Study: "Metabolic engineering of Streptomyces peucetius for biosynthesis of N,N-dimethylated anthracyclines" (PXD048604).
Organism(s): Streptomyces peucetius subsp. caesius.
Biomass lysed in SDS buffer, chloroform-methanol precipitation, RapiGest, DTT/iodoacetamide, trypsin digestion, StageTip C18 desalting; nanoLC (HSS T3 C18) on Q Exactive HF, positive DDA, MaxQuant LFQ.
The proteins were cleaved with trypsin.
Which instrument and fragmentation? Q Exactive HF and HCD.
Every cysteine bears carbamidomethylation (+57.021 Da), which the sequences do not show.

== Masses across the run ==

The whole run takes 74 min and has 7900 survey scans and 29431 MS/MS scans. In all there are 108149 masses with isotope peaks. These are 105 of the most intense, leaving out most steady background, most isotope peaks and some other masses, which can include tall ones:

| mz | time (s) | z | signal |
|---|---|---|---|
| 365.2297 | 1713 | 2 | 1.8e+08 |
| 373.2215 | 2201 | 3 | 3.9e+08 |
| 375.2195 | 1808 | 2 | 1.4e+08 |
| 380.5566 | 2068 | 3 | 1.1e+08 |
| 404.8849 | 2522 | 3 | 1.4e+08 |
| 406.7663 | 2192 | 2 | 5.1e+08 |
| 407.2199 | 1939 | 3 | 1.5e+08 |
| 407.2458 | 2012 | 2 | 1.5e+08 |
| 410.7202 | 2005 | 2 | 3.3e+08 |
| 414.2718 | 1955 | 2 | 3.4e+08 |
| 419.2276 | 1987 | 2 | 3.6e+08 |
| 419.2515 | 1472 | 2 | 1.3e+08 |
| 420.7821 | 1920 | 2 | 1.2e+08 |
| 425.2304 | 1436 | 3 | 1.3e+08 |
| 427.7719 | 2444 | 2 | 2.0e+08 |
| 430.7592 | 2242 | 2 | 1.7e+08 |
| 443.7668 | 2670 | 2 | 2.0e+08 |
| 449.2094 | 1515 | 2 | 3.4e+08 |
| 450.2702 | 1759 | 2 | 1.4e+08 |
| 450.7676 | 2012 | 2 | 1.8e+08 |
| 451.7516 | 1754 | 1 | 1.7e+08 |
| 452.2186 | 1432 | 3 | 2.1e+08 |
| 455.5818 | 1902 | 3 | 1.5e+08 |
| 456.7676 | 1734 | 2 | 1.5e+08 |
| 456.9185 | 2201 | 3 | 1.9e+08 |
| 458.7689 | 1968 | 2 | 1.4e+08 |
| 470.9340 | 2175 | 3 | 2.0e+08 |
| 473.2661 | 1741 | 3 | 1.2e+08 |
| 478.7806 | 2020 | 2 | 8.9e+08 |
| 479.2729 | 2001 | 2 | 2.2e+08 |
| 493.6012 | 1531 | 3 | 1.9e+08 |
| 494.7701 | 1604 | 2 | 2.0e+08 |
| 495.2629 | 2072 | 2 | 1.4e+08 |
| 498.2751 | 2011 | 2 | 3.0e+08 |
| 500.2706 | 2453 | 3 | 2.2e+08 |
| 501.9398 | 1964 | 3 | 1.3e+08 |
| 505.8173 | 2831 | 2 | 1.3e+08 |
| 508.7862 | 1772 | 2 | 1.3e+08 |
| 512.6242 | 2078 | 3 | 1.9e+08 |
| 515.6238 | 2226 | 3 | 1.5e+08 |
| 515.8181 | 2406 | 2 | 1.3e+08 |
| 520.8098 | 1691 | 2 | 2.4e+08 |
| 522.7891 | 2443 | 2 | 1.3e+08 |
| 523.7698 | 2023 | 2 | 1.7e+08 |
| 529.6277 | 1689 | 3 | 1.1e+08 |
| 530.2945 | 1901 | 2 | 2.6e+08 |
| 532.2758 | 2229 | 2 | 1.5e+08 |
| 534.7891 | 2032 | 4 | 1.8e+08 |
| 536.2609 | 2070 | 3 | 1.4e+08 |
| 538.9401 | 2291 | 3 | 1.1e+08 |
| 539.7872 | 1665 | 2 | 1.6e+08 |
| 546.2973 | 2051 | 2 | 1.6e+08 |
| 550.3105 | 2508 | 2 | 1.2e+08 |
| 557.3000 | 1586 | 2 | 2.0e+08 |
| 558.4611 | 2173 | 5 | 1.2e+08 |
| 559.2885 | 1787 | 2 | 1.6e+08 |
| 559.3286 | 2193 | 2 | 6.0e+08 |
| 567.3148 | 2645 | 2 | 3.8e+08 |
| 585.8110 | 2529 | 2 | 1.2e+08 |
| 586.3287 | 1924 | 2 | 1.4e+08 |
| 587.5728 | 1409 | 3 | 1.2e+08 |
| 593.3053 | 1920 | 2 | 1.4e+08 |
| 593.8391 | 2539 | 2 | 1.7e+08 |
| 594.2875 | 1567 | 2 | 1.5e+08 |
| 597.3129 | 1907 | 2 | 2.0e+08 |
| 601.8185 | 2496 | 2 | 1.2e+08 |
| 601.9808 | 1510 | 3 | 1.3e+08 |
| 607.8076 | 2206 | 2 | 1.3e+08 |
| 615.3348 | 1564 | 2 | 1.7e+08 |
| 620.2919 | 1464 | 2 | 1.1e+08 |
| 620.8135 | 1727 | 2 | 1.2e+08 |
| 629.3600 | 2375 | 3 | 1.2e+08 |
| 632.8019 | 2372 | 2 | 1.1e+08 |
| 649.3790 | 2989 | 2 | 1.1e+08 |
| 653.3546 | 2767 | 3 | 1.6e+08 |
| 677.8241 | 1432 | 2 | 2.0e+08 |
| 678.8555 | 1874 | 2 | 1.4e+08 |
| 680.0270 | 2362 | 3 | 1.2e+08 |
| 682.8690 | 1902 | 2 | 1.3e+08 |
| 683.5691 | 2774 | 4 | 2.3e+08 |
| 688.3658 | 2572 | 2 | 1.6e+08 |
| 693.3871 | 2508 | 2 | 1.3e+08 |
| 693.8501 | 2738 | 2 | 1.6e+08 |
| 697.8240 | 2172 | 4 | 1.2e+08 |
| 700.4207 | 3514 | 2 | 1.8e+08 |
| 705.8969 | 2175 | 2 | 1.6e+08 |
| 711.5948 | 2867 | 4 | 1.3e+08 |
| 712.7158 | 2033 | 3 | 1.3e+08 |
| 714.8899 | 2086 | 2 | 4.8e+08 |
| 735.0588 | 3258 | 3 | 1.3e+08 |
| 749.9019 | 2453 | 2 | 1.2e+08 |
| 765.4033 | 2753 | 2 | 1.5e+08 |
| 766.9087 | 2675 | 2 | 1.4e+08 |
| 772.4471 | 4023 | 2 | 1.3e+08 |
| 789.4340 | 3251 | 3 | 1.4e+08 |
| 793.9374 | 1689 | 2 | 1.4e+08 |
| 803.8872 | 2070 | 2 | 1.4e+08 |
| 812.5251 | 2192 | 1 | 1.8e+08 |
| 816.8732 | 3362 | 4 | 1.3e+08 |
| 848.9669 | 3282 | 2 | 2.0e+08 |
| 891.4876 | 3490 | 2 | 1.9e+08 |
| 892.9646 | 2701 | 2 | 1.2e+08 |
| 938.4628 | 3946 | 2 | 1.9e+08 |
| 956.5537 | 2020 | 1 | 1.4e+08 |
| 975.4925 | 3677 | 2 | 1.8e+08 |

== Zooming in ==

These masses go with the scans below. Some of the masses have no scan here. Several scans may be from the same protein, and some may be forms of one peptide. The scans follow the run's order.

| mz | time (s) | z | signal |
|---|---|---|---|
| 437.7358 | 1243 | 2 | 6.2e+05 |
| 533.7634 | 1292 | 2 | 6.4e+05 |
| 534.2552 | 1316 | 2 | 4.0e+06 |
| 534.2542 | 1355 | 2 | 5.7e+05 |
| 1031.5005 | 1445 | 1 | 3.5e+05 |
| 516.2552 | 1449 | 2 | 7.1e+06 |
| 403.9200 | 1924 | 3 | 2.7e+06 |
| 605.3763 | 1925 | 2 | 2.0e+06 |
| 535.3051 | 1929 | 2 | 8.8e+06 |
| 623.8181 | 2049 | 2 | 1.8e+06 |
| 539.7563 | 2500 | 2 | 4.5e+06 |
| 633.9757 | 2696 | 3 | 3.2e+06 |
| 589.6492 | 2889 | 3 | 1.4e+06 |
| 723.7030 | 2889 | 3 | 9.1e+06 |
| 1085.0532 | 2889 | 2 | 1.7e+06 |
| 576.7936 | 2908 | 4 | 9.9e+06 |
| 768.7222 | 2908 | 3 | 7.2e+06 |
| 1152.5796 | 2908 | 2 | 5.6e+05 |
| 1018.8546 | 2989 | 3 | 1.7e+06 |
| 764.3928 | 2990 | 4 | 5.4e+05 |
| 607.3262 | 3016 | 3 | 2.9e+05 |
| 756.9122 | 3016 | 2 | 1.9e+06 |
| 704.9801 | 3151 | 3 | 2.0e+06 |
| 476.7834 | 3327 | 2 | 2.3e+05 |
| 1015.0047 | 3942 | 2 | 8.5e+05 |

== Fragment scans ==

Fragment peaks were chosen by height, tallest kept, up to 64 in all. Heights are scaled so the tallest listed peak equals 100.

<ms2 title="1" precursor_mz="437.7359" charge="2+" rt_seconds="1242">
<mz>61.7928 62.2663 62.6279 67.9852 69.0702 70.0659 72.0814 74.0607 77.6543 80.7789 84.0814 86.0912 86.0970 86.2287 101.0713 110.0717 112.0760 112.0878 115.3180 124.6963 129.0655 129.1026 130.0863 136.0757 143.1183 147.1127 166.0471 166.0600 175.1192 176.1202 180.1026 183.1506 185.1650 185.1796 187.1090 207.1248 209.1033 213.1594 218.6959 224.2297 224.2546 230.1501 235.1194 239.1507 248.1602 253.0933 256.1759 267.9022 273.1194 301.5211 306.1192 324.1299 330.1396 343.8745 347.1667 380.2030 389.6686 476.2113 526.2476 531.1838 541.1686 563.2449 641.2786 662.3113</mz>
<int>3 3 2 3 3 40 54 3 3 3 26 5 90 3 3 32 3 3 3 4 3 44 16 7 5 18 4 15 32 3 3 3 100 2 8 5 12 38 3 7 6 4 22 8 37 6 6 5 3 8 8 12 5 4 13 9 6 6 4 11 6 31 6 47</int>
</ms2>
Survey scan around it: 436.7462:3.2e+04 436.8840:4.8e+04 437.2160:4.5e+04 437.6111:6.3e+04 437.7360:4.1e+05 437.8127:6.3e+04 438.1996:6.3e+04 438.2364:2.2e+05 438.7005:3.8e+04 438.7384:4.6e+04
Assignment: VIVSEGDR - 0.98
Protein: DNA-directed RNA polymerase subunit beta (rpoB, A0ABY6IC83)
Peak assignments: 185.1650 a2; 86.0970 Imm-L/I; 72.0814 Imm-V; 662.3113 y6; 213.1594 b2; 175.1192 y1; 563.2449 y5; 347.1667 y3; 187.1090 internal VS; 476.2113 y4; 330.1396 y3-NH3; 273.1194 y2-NH3; 112.0878 Imm-R-NH3; 176.1202 y1 isotope

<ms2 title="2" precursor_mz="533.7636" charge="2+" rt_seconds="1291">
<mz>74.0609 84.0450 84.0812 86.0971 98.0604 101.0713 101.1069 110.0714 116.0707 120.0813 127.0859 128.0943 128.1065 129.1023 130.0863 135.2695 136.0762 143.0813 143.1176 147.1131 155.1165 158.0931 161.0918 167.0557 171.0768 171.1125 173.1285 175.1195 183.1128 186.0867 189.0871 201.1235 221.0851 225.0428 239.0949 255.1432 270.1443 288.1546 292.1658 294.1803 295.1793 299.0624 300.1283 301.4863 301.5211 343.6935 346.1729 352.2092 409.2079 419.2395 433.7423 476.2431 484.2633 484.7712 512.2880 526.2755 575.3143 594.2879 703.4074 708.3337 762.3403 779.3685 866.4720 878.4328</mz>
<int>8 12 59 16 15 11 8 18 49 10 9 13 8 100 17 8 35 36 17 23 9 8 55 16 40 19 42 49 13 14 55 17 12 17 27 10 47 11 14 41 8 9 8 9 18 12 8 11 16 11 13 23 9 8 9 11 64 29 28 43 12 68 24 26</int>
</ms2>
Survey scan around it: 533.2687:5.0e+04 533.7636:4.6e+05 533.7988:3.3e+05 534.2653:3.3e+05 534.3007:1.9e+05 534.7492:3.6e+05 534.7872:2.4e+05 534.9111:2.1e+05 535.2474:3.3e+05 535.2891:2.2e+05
Assignment: STVANGQDFK - 0.99
Peak assignments: 129.1023 y1-H2O; 779.3685 y7; 84.0812 Imm-K-NH3; 161.0918 a2; 189.0871 b2; 270.1443 b3-H2O; 708.3337 y6; 294.1803 y2; 171.0768 b2-H2O; 594.2879 y5; 878.4328 y8; 147.1131 y1; 130.0863 y1-NH3; 409.2079 y3; 762.3403 y7-NH3; 84.0450 Imm-Q-NH3; 288.1546 b3; 101.0713 Imm-Q; 120.0813 Imm-F; 300.1283 internal NGQ; 74.0609 Imm-T; 101.1069 Imm-K
Probable second peptide in the scan: VTYKVEATR, charge 2, m/z 533.80; its peaks: 175.1195 y1; 201.1235 b2; 476.2431 y4; 575.3143 y5; 703.4074 y6; 866.4720 y7

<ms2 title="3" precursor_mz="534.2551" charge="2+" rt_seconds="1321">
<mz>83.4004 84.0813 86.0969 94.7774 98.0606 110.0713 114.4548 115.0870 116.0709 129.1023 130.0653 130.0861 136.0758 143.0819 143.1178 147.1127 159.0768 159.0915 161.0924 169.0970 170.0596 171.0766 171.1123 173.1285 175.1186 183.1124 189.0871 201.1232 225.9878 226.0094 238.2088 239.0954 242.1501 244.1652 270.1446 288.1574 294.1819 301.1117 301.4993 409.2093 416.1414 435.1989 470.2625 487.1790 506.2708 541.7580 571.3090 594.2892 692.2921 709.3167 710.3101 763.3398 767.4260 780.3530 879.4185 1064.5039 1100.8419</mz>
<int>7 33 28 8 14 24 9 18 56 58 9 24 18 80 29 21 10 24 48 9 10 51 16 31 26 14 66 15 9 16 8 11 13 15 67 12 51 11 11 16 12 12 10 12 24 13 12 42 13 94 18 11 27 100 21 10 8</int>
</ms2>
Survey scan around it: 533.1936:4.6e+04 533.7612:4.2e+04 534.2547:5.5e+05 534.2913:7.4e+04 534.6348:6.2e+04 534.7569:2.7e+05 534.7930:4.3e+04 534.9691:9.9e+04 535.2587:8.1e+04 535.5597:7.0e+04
Against scan 2, this peptide measures about 0.98 Da heavier. Recurring here: that scan's b2, b3, y1, y2, y3 and y5. Moved by the same mass: scan 2's y6 to 709.3167, y7 to 780.3530, y8 to 879.4185.
Assignment: STVAN(+0.98)GQDFK - 0.98
Peak assignments: 780.3530 y7; 709.3167 y6; 270.1446 b3-H2O; 189.0871 b2; 129.1023 y1-H2O; 171.0766 b2-H2O; 294.1819 y2; 161.0924 a2; 594.2892 y5; 84.0813 Imm-K-NH3; 173.1285 internal TV-CO; 143.1178 internal VA-CO; 130.0861 y1-NH3; 147.1127 y1; 879.4185 y8; 409.2093 y3; 171.1123 internal VA; 201.1232 internal TV; 183.1124 internal TV-H2O; 692.2921 y6-NH3; 288.1574 b3; 416.1414 internal N(+0.98)GQD

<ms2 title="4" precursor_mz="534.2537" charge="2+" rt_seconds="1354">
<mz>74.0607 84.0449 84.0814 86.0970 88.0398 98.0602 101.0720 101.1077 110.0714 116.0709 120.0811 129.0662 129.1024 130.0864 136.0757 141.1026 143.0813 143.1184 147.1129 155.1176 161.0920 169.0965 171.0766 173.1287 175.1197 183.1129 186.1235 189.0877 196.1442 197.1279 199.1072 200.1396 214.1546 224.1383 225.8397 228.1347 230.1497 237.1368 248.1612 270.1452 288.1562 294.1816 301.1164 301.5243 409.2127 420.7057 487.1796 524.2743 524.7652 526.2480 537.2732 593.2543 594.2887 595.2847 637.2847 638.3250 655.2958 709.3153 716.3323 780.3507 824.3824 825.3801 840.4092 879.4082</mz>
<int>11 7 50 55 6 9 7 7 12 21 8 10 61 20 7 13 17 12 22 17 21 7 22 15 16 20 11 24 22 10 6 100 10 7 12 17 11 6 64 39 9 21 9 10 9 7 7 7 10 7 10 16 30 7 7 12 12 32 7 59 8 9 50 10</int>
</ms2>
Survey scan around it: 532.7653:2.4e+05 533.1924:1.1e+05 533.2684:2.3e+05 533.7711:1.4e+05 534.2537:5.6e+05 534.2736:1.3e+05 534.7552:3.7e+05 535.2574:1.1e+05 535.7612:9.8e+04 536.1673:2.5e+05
Same precursor as scan 3. Shared peaks include that scan's b2, b3, y1, y2, y3, y5, y6 and y7.
Assignment: STVAN(+0.98)GQDFK - 0.99
Peak assignments: 129.1024 y1-H2O; 780.3507 y7; 84.0814 Imm-K-NH3; 270.1452 b3-H2O; 709.3153 y6; 594.2887 y5; 189.0877 b2; 147.1129 y1; 171.0766 b2-H2O; 294.1816 y2; 161.0920 a2; 130.0864 y1-NH3; 74.0607 Imm-T; 537.2732 y4; 409.2127 y3; 301.1164 internal N(+0.98)GQ; 288.1562 b3; 120.0811 Imm-F; 101.0720 Imm-Q; 84.0449 Imm-Q-NH3; 101.1077 Imm-K; 88.0398 Imm-D

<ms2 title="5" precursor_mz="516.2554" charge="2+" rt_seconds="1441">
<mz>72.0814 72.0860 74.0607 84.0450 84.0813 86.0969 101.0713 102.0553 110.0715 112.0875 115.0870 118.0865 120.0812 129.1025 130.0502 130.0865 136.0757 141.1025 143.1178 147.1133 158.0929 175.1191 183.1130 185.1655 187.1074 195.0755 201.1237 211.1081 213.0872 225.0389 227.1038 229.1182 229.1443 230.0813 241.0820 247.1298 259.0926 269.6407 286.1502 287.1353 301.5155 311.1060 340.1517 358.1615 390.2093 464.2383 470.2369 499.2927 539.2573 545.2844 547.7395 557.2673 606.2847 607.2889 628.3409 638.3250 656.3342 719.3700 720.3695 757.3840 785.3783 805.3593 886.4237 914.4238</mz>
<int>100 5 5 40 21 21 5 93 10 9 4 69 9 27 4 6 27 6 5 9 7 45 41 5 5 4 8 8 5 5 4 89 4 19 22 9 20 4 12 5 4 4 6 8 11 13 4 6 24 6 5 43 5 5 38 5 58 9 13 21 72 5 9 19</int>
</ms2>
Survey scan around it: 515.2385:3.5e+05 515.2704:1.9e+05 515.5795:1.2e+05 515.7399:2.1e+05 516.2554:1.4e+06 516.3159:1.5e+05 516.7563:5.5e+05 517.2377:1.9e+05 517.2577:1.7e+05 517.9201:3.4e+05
Assignment: REPSSVEEV - 0.99
Protein: DNA-directed RNA polymerase subunit beta (rpoB, A0ABY6IC83)
Peak assignments: 72.0814 Imm-V; 102.0553 Imm-E; 229.1182 y2-H2O; 785.3783 b7; 118.0865 y1; 656.3342 b6; 557.2673 b5; 84.0450 Imm-E-H2O; 628.3409 a6; 539.2573 b5-H2O; 241.0820 internal EE-H2O; 757.3840 a7; 259.0926 internal EE; 914.4238 b8; 286.1502 b2; 112.0875 Imm-R-NH3; 886.4237 a8; 247.1298 y2; 358.1615 y3-H2O; 187.1074 internal SV; 638.3250 b6-H2O; 470.2369 b4; 227.1038 internal EP

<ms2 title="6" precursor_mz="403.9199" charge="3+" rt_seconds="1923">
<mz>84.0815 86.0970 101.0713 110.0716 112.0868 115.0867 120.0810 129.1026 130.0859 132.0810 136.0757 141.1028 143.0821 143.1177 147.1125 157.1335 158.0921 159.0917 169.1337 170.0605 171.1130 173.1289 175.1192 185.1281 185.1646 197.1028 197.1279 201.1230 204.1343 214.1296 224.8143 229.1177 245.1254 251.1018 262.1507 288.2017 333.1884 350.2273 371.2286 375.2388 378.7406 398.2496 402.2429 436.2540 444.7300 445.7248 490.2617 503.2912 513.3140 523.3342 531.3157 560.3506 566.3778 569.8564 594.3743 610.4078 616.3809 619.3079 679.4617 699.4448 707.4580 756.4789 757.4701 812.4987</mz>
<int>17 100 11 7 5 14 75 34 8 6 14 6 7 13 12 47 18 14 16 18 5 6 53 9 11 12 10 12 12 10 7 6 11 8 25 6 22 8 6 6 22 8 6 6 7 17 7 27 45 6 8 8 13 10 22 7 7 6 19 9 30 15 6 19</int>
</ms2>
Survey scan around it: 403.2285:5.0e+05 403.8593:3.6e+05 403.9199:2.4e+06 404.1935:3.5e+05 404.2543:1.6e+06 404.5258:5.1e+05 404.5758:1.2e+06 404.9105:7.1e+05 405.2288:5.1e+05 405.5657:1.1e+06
Assignment: ALGRPVLVAASR - 0.99
Protein: Dihydropteroate synthase (folP, A0ABY6IA65)
Peak assignments: 86.0970 Imm-L/I; 175.1192 y1; 157.1335 a2; 513.3140 y10^2+; 707.4580 b7; 503.2912 y5; 262.1507 y2; 594.3743 b6; 333.1884 y3; 679.4617 a7; 812.4987 y8; 158.0921 y1-NH3; 169.1337 internal PV-CO; 115.0867 internal AA-CO; 566.3778 a6; 143.1177 internal LG-CO; 245.1254 y2-NH3; 197.1279 internal PV; 569.8564 y11^2+; 214.1296 internal GR; 185.1281 b2; 398.2496 b4; 616.3809 y6; 143.0821 internal AA; 112.0868 Imm-R-NH3; 171.1130 internal LG

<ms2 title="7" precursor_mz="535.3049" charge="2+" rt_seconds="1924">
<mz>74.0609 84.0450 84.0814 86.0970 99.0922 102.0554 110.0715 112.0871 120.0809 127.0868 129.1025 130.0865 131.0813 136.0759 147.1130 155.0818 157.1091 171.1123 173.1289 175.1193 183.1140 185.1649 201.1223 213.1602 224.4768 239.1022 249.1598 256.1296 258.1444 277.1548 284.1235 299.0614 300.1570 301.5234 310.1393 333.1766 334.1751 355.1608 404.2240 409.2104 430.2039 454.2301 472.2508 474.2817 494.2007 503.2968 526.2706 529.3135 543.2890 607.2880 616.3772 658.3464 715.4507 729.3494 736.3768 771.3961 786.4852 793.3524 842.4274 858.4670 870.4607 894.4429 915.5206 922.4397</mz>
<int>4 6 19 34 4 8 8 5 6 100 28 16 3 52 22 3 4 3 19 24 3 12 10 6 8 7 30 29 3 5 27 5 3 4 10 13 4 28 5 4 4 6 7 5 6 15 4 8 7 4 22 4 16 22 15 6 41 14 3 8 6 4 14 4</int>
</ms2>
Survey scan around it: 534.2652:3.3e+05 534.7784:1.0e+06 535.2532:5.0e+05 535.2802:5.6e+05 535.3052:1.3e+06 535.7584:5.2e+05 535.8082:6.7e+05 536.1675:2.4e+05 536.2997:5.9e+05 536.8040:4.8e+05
Assignment: DPAAVSALIGR - 0.90
Peak assignments: 786.4852 y8; 86.0970 Imm-L/I; 256.1296 a3; 355.1608 b4; 284.1235 b3; 175.1193 y1; 616.3772 y6; 715.4507 y7; 454.2301 b5; 112.0871 Imm-R-NH3; 157.1091 y1-H2O; 258.1444 internal AVS

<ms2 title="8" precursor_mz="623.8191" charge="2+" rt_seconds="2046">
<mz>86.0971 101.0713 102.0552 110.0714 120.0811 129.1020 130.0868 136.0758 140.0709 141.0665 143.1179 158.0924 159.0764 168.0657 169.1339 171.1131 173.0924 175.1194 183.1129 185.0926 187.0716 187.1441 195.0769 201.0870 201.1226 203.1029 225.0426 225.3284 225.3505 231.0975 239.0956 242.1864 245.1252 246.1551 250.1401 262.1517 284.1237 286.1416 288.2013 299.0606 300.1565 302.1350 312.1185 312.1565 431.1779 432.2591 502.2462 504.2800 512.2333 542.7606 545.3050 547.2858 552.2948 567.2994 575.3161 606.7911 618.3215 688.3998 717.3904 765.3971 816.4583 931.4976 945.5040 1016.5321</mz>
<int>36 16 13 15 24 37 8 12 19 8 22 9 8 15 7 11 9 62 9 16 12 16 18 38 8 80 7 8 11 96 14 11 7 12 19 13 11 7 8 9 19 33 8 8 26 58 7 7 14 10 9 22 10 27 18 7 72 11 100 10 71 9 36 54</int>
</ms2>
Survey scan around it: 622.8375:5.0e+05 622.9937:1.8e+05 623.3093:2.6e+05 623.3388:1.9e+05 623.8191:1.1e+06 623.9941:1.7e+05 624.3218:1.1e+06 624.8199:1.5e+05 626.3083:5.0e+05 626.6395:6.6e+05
Assignment: TEAEVVADAVSR - 0.99
Peak assignments: 717.3904 y7; 231.0975 b2; 203.1029 a2; 618.3215 y6; 816.4583 y8; 175.1194 y1; 432.2591 y4; 1016.5321 y10; 201.0870 internal EA; 945.5040 y9; 302.1350 b3; 431.1779 b4; 143.1179 internal VA-CO; 547.2858 y5; 300.1565 internal AEV; 512.2333 b5-H2O; 262.1517 y2; 102.0552 Imm-E; 187.0716 internal AD; 171.1131 internal VA; 284.1237 b3-H2O; 158.0924 y1-NH3; 173.0924 internal EA-CO; 159.0764 internal AD-CO; 286.1416 internal VAD; 245.1252 y2-NH3

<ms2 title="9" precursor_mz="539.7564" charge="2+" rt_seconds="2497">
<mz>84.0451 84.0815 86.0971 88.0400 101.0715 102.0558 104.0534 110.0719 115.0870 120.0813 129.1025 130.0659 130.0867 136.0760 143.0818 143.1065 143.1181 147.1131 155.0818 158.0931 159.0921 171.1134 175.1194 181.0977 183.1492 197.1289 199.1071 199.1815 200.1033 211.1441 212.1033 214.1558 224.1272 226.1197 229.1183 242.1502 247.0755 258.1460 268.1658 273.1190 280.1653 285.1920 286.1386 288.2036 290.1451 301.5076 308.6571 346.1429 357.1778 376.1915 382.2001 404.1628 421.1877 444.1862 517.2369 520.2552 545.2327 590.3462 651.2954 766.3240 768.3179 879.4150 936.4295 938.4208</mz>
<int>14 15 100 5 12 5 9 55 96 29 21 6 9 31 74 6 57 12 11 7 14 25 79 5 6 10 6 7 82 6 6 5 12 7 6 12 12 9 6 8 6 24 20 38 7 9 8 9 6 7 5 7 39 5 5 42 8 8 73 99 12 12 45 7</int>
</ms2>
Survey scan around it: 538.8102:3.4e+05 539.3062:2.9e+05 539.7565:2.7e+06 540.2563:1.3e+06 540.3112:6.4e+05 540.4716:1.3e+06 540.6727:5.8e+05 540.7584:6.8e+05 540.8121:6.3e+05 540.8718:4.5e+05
Assignment: AAGLDMVMDR - 0.99
Peak assignments: 86.0971 Imm-L/I; 766.3240 y6; 115.0870 a2; 200.1033 b3; 175.1194 y1; 143.0818 b2; 651.2954 y5; 143.1181 internal GL-CO; 936.4295 y8; 520.2552 y4; 421.1877 y3; 171.1134 internal GL; 286.1386 internal GLD; 247.0755 internal DM; 242.1502 internal AGL; 879.4150 y7; 104.0534 Imm-M; 346.1429 internal DMV; 273.1190 y2-NH3; 404.1628 y3-NH3; 158.0931 y1-NH3; 290.1451 y2; 357.1778 internal AGLD; 229.1183 internal LD; 88.0400 Imm-D

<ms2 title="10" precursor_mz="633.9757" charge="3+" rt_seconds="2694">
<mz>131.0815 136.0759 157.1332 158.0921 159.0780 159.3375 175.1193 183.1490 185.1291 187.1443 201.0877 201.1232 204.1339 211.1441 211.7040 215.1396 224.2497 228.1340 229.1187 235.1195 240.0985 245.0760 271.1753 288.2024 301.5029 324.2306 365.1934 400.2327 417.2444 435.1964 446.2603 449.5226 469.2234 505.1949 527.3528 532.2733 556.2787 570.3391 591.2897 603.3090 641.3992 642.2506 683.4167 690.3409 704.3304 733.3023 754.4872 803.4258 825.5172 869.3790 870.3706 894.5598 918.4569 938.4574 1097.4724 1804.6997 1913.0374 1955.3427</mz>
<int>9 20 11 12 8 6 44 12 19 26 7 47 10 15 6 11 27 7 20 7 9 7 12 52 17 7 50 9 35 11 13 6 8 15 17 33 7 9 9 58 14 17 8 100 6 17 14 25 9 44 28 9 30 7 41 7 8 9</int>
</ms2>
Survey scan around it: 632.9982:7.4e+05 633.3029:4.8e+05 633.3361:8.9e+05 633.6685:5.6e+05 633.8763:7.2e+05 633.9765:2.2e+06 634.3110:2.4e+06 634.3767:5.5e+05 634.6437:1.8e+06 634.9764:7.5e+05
Assignment: VQHPEYDIDLSADELR - 0.99
Peak assignments: 690.3409 y6; 603.3090 y5; 288.2024 y2; 365.1934 b3; 201.1232 internal LS; 869.3790 b7; 175.1193 y1; 417.2444 y3; 532.2733 y4; 918.4569 y8; 803.4258 y7; 229.1187 internal DI; 136.0759 Imm-Y; 733.3023 internal PEYDID; 505.1949 internal PEYD; 271.1753 y2-NH3; 158.0921 y1-NH3; 435.1964 b7^2+; 591.2897 b5; 131.0815 internal SA-CO; 159.0780 internal SA; 245.0760 internal DE; 228.1340 b2; 235.1195 internal HP

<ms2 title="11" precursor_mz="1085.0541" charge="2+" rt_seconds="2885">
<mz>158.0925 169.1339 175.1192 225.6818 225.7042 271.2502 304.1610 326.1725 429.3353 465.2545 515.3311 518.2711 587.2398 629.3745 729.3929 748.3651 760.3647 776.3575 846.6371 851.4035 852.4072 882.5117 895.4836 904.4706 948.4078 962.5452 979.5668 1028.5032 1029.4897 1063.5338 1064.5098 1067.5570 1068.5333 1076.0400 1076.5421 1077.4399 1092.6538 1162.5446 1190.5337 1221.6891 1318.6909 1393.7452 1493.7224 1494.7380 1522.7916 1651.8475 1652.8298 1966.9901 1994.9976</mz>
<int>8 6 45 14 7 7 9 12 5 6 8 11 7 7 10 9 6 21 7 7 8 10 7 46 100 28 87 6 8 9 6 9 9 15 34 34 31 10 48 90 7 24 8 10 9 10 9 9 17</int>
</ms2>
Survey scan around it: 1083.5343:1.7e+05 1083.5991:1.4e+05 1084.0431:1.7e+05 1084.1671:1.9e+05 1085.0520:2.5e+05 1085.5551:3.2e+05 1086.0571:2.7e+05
Assignment: VFDREEGDELPPGVNQLVR - 0.99
Protein: DNA-directed RNA polymerase subunit beta (rpoB, A0ABY6IC83)
Peak assignments: 948.4078 b8; 1221.6891 y11; 979.5668 y9; 1190.5337 b10; 904.4706 y16^2+; 175.1192 y1; 1076.5421 precursor-NH3^2+; 1077.4399 b9; 1092.6538 y10; 962.5452 y9-NH3; 1393.7452 y13; 776.3575 b6; 1994.9976 b18; 1076.0400 precursor-H2O^2+; 518.2711 b4; 882.5117 y8; 1162.5446 a10; 1966.9901 a18; 748.3651 a6; 1522.7916 y14; 515.3311 y4; 158.0925 y1-NH3; 629.3745 y5

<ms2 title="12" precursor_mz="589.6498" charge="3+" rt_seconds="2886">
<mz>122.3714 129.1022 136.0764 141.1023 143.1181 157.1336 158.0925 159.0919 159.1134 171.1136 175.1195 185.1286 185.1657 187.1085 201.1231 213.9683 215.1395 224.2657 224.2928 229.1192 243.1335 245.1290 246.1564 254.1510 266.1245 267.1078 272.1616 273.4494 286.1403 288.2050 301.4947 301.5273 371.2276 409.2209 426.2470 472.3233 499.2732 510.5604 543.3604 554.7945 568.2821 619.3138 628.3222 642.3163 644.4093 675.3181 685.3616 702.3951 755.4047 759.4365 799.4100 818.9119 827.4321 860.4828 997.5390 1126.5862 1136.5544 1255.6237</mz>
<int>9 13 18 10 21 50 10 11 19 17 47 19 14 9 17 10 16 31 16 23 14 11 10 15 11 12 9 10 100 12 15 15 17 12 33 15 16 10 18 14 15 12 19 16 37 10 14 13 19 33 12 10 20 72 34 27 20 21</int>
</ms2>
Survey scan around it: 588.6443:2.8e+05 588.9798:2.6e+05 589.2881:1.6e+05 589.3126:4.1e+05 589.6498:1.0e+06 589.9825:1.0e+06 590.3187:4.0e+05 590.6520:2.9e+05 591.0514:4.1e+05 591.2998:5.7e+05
Assignment: LGDLIEEHTDTAALLR - 0.99
Peak assignments: 286.1403 b3; 860.4828 y8; 157.1336 internal AL-CO; 175.1195 y1; 644.4093 y6; 997.5390 y9; 759.4365 y7; 1126.5862 y10; 229.1192 internal DL; 1255.6237 y11; 143.1181 a2; 827.4321 y15^2+; 185.1286 internal AL; 628.3222 y11^2+; 543.3604 y5; 201.1231 internal DL-CO; 171.1136 b2; 215.1395 internal IE-CO; 499.2732 y9^2+; 472.3233 y4; 243.1335 internal IE; 554.7945 y10-H2O^2+; 619.3138 y11-H2O^2+; 288.2050 y2; 267.1078 internal EH; 818.9119 y15-NH3^2+; 158.0925 y1-NH3

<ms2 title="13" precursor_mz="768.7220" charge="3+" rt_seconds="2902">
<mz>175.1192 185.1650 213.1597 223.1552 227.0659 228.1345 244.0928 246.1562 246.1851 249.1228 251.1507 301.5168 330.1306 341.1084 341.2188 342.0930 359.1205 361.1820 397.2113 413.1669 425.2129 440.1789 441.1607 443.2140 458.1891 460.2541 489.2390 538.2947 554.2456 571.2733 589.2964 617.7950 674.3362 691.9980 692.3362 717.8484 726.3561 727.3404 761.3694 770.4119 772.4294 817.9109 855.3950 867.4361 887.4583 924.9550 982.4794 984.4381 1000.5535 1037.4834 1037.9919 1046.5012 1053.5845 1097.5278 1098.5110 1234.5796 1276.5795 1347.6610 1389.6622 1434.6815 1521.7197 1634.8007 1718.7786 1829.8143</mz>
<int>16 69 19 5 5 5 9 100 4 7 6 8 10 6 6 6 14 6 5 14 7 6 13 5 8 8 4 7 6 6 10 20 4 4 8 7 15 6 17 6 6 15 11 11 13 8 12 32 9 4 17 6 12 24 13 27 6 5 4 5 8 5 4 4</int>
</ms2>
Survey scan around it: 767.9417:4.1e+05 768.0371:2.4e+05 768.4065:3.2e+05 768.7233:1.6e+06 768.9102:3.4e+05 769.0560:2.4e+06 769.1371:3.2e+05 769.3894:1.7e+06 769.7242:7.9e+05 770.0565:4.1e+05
Assignment: LVQDDVLSSIHIEEHEVDAR - 0.99
Protein: DNA-directed RNA polymerase subunit beta (rpoB, A0ABY6IC83)
Peak assignments: 246.1562 y2; 185.1650 a2; 984.4381 y8; 1234.5796 y10; 1097.5278 y9; 617.7950 y10^2+; 213.1597 b2; 761.3694 y13^2+; 1037.9919 y18-NH3^2+; 175.1192 y1; 726.3561 y6; 817.9109 y14^2+; 359.1205 internal QDD; 982.4794 y17^2+; 867.4361 y15^2+; 855.3950 y7; 330.1306 internal DDV; 589.2964 y5; 244.0928 internal QD; 458.1891 internal VQDD; 924.9550 y16^2+; 460.2541 y4; 1521.7197 y13; 425.2129 internal SSIH; 717.8484 y12^2+; 554.2456 b5-NH3; 571.2733 b5; 341.2188 b3; 361.1820 y3; 1046.5012 y18^2+; 251.1507 internal IH; 228.1345 internal VQ; 1347.6610 y11; 223.1552 internal IH-CO; 443.2140 internal DDVL; 1634.8007 y14; 1434.6815 y12; 674.3362 y11^2+; 1037.4834 y18-H2O^2+

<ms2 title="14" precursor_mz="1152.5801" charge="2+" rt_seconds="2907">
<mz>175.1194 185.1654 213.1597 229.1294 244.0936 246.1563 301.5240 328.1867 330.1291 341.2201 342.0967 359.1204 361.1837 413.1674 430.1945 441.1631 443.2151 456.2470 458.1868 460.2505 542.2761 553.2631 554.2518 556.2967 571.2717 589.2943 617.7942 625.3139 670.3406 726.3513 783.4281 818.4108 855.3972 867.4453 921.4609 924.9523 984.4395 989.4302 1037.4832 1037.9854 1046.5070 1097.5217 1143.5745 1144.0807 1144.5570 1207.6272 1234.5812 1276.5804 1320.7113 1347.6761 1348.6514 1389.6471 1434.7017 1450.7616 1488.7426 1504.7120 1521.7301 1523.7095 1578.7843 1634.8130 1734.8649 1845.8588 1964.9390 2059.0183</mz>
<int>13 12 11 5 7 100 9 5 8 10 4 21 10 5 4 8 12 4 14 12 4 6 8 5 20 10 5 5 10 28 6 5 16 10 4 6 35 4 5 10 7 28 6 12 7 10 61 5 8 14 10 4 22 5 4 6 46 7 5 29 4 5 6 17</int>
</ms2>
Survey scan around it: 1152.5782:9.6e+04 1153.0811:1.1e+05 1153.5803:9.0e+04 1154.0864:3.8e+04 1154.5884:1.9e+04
The same neutral mass as scan 13, at another charge and at about the same time. Shared peaks include scan 13's y10^2+, y11, y12, y13, y14, y15^2+, y16^2+ and y18^2+.
Assignment: LVQDDVLSSIHIEEHEVDAR - 0.99
Protein: DNA-directed RNA polymerase subunit beta (rpoB, A0ABY6IC83)
Peak assignments: 246.1563 y2; 1234.5812 y10; 1521.7301 y13; 984.4395 y8; 1634.8130 y14; 726.3513 y6; 1097.5217 y9; 1434.7017 y12; 359.1204 internal QDD; 571.2717 b5; 2059.0183 b18; 855.3972 y7; 1347.6761 y11; 458.1868 internal VQDD; 175.1194 y1; 1144.0807 precursor-H2O^2+ isotope; 460.2505 y4; 443.2151 internal DDVL; 185.1654 a2; 213.1597 b2; 361.1837 y3; 1207.6272 b11; 867.4453 y15^2+; 341.2201 b3; 589.2943 y5; 670.3406 b6; 1037.9854 y18-NH3^2+; 330.1291 internal DDV; 554.2518 b5-NH3; 1320.7113 b12; 244.0936 internal QD; 1046.5070 y18^2+; 1504.7120 y13-NH3; 1143.5745 precursor-H2O^2+; 783.4281 b7; 924.9523 y16^2+; 553.2631 b5-H2O; 617.7942 y10^2+; 328.1867 internal DVL; 229.1294 y2-NH3; 1578.7843 b14; 456.2470 b4

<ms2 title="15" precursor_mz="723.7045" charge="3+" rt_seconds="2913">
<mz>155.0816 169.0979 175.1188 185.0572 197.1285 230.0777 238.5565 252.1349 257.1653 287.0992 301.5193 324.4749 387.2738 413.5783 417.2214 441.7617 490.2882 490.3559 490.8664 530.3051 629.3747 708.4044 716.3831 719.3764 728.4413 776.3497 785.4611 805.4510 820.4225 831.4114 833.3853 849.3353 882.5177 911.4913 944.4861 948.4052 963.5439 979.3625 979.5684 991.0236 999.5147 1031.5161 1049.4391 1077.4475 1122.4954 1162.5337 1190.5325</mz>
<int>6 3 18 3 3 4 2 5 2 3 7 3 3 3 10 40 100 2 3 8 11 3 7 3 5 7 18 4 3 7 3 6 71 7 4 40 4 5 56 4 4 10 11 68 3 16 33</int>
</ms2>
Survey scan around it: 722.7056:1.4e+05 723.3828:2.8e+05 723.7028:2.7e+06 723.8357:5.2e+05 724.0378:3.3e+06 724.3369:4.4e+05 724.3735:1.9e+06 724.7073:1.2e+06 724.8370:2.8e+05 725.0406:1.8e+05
The same neutral mass as scan 11, at another charge and at about the same time. The peaks in common include scan 11's b8, b9, b10, y1, y5, y8 and y9.
Assignment: VFDREEGDELPPGVNQLVR - 0.99
Protein: DNA-directed RNA polymerase subunit beta (rpoB, A0ABY6IC83)
Peak assignments: 490.2882 y9^2+; 882.5177 y8; 1077.4475 b9; 979.5684 y9; 441.7617 y8^2+; 948.4052 b8; 1190.5325 b10; 785.4611 y7; 175.1188 y1; 1162.5337 a10; 629.3747 y5; 155.0816 internal PG; 728.4413 y6; 252.1349 internal PPG; 387.2738 y3; 833.3853 b7

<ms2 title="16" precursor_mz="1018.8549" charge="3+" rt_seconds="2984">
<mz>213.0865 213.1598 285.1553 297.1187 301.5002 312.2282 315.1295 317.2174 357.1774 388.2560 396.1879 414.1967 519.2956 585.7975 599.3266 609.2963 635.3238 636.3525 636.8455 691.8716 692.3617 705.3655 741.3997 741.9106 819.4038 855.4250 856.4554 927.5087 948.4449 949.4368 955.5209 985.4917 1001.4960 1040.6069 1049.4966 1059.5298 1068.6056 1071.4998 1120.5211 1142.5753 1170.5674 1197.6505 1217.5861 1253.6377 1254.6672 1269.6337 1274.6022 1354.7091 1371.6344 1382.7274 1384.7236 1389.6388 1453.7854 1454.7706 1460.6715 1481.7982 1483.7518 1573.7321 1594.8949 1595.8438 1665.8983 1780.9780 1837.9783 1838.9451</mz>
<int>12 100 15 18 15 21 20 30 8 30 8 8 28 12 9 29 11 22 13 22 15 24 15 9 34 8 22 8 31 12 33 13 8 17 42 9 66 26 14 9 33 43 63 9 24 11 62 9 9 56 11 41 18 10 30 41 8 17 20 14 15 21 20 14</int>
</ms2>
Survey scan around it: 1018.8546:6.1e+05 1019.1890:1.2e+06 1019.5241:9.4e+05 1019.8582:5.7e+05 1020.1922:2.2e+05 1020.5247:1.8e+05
Assignment: VIVSEGDRVIEGQVLADGPATENGEMALGK - 0.99
Protein: DNA-directed RNA polymerase subunit beta (rpoB, A0ABY6IC83)
Peak assignments: 213.1598 b2; 1068.6056 b10; 1217.5861 y12; 1274.6022 y13; 1382.7274 b13; 1197.6505 b11; 1049.4966 y10; 1481.7982 b14; 1389.6388 y14; 819.4038 y8; 955.5209 b9; 948.4449 y9; 317.2174 y3; 1460.6715 y15; 388.2560 y4; 609.2963 y12^2+; 519.2956 y5; 1254.6672 b12; 705.3655 y7; 691.8716 b13^2+; 856.4554 b8; 312.2282 b3; 315.1295 internal EGQ; 1837.9783 b18; 1594.8949 b15; 297.1187 internal EGQ-H2O; 1040.6069 a10; 285.1553 internal GQV; 1665.8983 b16; 741.3997 b14^2+; 1120.5211 y11; 599.3266 b11^2+; 1371.6344 y14-H2O; 414.1967 internal EGQV; 357.1774 internal LADG

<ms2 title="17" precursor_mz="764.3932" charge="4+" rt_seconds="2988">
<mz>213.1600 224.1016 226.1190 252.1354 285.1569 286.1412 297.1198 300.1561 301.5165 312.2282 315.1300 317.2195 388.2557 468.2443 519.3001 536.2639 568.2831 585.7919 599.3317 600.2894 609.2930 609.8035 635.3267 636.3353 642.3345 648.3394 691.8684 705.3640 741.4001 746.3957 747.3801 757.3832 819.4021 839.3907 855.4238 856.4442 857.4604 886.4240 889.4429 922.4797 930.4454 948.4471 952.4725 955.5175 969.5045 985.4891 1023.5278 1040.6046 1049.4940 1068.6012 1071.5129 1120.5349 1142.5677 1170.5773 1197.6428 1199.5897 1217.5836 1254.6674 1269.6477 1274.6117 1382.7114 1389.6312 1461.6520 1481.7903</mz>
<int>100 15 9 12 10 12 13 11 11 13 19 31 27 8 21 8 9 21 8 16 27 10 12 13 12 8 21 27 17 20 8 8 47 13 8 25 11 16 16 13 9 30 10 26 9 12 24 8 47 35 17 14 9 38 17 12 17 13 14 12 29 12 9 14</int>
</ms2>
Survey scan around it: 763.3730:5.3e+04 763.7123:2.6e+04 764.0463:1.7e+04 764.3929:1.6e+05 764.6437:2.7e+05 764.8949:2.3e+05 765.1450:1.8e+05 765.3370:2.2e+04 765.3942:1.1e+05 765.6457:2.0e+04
Same neutral mass as scan 16, in a different charge state and at about the same time. Shared peaks include that scan's y8, y9, y10, y11, y12, y12^2+, y13 and y14.
Assignment: VIVSEGDRVIEGQVLADGPATENGEMALGK - 0.99
Protein: DNA-directed RNA polymerase subunit beta (rpoB, A0ABY6IC83)
Peak assignments: 213.1600 b2; 819.4021 y8; 1049.4940 y10; 1068.6012 b10; 317.2195 y3; 948.4471 y9; 1382.7114 b13; 388.2557 y4; 609.2930 y12^2+; 705.3640 y7; 955.5175 b9; 856.4442 b8; 691.8684 b13^2+; 519.3001 y5; 315.1300 internal EGQ; 1197.6428 b11; 1217.5836 y12; 741.4001 b14^2+; 600.2894 y12-H2O^2+; 1120.5349 y11; 1481.7903 b14; 297.1198 internal EGQ-H2O; 1254.6674 b12; 312.2282 b3; 1389.6312 y14; 1274.6117 y13; 1199.5897 y12-H2O; 300.1561 internal IEG; 285.1569 internal GQV; 930.4454 y9-H2O; 226.1190 internal GPA; 1040.6046 a10; 648.3394 y6; 599.3317 b11^2+

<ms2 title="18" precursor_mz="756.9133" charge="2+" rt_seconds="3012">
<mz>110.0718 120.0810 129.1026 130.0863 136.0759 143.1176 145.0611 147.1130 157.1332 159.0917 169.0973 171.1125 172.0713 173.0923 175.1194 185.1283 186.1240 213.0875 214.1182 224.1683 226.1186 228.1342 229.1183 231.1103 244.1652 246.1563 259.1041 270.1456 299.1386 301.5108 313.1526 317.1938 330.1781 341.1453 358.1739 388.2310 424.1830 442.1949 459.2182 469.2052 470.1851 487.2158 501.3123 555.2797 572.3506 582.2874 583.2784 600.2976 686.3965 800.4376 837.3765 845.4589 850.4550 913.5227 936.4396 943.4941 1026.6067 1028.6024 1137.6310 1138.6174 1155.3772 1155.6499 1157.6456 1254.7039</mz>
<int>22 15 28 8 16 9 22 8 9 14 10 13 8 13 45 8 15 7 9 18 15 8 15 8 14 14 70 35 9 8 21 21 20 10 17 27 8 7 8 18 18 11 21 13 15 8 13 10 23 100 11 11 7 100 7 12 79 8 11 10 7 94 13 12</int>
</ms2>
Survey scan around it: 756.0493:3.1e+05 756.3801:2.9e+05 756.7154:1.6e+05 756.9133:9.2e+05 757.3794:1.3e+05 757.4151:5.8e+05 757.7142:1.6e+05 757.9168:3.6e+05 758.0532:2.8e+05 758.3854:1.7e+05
Assignment: SGNVELLNNALAAAR - 0.99
Peak assignments: 913.5227 y9; 800.4376 y8; 1155.6499 y11; 1026.6067 y10; 259.1041 b3; 175.1194 y1; 388.2310 y4; 686.3965 y7; 145.0611 b2; 317.1938 y3; 501.3123 y5; 330.1781 a4; 469.2052 b5-H2O; 470.1851 b5-NH3; 358.1739 b4; 229.1183 internal VE; 572.3506 y6; 186.1240 internal NV-CO; 246.1563 y2; 583.2784 b6-NH3; 487.2158 b5; 1137.6310 y11-H2O; 1138.6174 y11-NH3; 341.1453 b4-NH3; 600.2976 b6; 157.1332 internal AL-CO; 214.1182 internal NV; 172.0713 internal GN; 185.1283 internal AL; 459.2182 a5; 231.1103 a3; 228.1342 internal LN; 582.2874 b6-H2O

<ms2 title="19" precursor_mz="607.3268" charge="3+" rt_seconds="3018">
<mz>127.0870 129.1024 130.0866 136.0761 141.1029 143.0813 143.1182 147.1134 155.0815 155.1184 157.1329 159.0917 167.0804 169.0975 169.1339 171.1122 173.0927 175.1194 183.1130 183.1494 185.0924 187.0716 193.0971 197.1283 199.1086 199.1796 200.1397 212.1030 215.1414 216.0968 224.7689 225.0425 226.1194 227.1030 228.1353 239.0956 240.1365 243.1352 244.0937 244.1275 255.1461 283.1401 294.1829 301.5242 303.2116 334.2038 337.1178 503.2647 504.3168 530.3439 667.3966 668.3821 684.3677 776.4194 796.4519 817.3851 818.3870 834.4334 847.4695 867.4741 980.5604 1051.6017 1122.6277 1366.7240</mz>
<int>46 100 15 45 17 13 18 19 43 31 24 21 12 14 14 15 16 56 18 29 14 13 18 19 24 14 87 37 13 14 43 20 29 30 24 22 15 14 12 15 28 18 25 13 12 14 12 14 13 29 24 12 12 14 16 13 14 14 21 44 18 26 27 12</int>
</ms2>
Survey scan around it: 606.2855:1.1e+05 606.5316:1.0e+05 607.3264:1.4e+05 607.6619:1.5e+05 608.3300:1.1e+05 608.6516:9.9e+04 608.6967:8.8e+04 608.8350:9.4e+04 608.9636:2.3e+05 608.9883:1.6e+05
Assignment: NLPEYDKLATGNPIFK - 0.90
Protein: NADH-quinone oxidoreductase subunit D (nuoD, A0ABY6I9R2)
Peak assignments: 129.1024 y1-H2O; 200.1397 a2; 136.0761 Imm-Y; 294.1829 y2; 228.1353 b2; 847.4695 y8; 147.1134 y1; 130.0866 y1-NH3; 776.4194 y7; 504.3168 y4; 1366.7240 y12

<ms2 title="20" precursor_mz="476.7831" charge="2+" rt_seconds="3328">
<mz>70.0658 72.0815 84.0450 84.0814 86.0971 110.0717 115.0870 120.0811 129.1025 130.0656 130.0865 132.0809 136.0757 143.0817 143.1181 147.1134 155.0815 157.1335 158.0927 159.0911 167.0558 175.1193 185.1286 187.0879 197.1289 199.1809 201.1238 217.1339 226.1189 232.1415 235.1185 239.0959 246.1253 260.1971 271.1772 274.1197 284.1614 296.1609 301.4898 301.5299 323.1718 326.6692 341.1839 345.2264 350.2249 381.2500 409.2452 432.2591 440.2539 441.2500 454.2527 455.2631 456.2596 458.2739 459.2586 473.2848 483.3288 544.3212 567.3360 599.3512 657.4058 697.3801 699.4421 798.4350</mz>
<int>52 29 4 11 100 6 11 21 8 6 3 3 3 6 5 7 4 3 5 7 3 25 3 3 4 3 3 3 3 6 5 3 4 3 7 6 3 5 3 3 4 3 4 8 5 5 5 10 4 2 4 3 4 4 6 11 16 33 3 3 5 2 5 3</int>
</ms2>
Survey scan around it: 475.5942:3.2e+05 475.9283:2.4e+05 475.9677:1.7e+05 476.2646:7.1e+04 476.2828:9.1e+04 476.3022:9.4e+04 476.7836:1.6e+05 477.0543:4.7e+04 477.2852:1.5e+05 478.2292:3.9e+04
Assignment: (-17.03)-QALLAQLGR - 0.99
Peak assignments: 86.0971 Imm-L/I; 544.3212 y5; 175.1193 y1; 473.2848 y4; 345.2264 y3; 232.1415 y2; 158.0927 y1-NH3; 296.1609 b3; 657.4058 y6; 409.2452 b4; 381.2500 a4; 84.0450 a1; 155.0815 a2; 456.2596 y4-NH3

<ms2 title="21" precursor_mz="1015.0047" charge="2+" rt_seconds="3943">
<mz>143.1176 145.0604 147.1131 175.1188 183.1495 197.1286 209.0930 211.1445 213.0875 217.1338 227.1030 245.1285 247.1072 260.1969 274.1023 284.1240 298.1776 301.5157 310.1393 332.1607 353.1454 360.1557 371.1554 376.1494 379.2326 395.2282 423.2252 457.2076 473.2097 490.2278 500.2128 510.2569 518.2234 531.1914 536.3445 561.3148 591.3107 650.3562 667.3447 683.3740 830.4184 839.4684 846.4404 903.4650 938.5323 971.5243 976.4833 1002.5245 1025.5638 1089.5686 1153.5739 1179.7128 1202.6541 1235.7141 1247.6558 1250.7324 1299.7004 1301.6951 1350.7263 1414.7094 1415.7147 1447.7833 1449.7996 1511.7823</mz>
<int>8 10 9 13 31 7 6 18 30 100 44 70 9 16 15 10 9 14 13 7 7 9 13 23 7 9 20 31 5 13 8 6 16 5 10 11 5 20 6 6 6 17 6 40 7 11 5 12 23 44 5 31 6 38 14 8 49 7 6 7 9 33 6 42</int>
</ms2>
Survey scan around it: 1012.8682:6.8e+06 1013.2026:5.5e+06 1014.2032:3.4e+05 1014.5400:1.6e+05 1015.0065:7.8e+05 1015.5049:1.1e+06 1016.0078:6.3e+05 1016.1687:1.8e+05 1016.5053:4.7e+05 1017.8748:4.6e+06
Assignment: SGEPFPDPISVGYM(+15.99)YILK - 0.99
Protein: DNA-directed RNA polymerase subunit beta (rpoB, A0ABY6IC83)
Peak assignments: 1299.7004 y11; 1089.5686 y9; 1511.7823 y13; 903.4650 y7; 1447.7833 y13-CH4SO; 457.2076 internal PFPD; 1025.5638 y9-CH4SO; 650.3562 y11^2+; 423.2252 internal PDPI; 839.4684 y7-CH4SO; 260.1969 y2; 518.2234 b5; 274.1023 b3; 310.1393 internal PDP; 371.1554 b4; 490.2278 a5; 1002.5245 y8; 145.0604 b2; 536.3445 y4; 284.1240 internal GEP; 147.1131 y1; 298.1776 internal PIS; 1415.7147 y12 isotope; 360.1557 internal FPD; 500.2128 b5-H2O; 353.1454 b4-H2O; 1414.7094 y12; 938.5323 y8-CH4SO; 683.3740 y5; 667.3447 internal PFPDPI; 510.2569 internal PDPIS; 1202.6541 y10; 846.4404 y6; 1350.7263 y12-CH4SO; 531.1914 internal GYM(+15.99)Y

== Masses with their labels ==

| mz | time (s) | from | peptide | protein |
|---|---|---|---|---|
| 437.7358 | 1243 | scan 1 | VIVSEGDR | rpoB |
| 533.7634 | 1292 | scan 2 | STVANGQDFK | - |
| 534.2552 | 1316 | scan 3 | STVAN(+0.98)GQDFK | - |
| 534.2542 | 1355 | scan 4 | STVAN(+0.98)GQDFK | - |
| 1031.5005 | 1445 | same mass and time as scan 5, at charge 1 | REPSSVEEV | rpoB |
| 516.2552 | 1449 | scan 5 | REPSSVEEV | rpoB |
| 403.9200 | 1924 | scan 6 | ALGRPVLVAASR | folP |
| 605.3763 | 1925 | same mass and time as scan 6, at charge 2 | ALGRPVLVAASR | folP |
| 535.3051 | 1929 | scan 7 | DPAAVSALIGR | - |
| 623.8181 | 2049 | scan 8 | TEAEVVADAVSR | - |
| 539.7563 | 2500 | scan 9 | AAGLDMVMDR | - |
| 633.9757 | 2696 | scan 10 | VQHPEYDIDLSADELR | - |
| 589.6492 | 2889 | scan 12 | LGDLIEEHTDTAALLR | - |
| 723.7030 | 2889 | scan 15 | VFDREEGDELPPGVNQLVR | rpoB |
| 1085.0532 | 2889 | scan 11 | VFDREEGDELPPGVNQLVR | rpoB |
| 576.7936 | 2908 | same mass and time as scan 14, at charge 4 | LVQDDVLSSIHIEEHEVDAR | rpoB |
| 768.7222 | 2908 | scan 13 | LVQDDVLSSIHIEEHEVDAR | rpoB |
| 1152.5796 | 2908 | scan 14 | LVQDDVLSSIHIEEHEVDAR | rpoB |
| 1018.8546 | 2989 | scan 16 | VIVSEGDRVIEGQVLADGPATENGEMALGK | rpoB |
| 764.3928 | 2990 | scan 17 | VIVSEGDRVIEGQVLADGPATENGEMALGK | rpoB |
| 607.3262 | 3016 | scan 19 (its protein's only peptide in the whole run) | NLPEYDKLATGNPIFK | nuoD (rests on one peptide) |
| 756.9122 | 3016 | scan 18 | SGNVELLNNALAAAR | - |
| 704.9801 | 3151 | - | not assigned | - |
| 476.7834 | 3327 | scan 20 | (-17.03)-QALLAQLGR | - |
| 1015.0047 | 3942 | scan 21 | SGEPFPDPISVGYM(+15.99)YILK | rpoB |

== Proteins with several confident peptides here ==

- Scans 1, 5, 11, 13, 14, 15, 16, 17 and 21: 6 peptides of DNA-directed RNA polymerase subunit beta (rpoB, A0ABY6IC83). These scans cover residues 674-703, 727-746, 838-856, 999-1016 and 1152-1160 of its 1160 residues.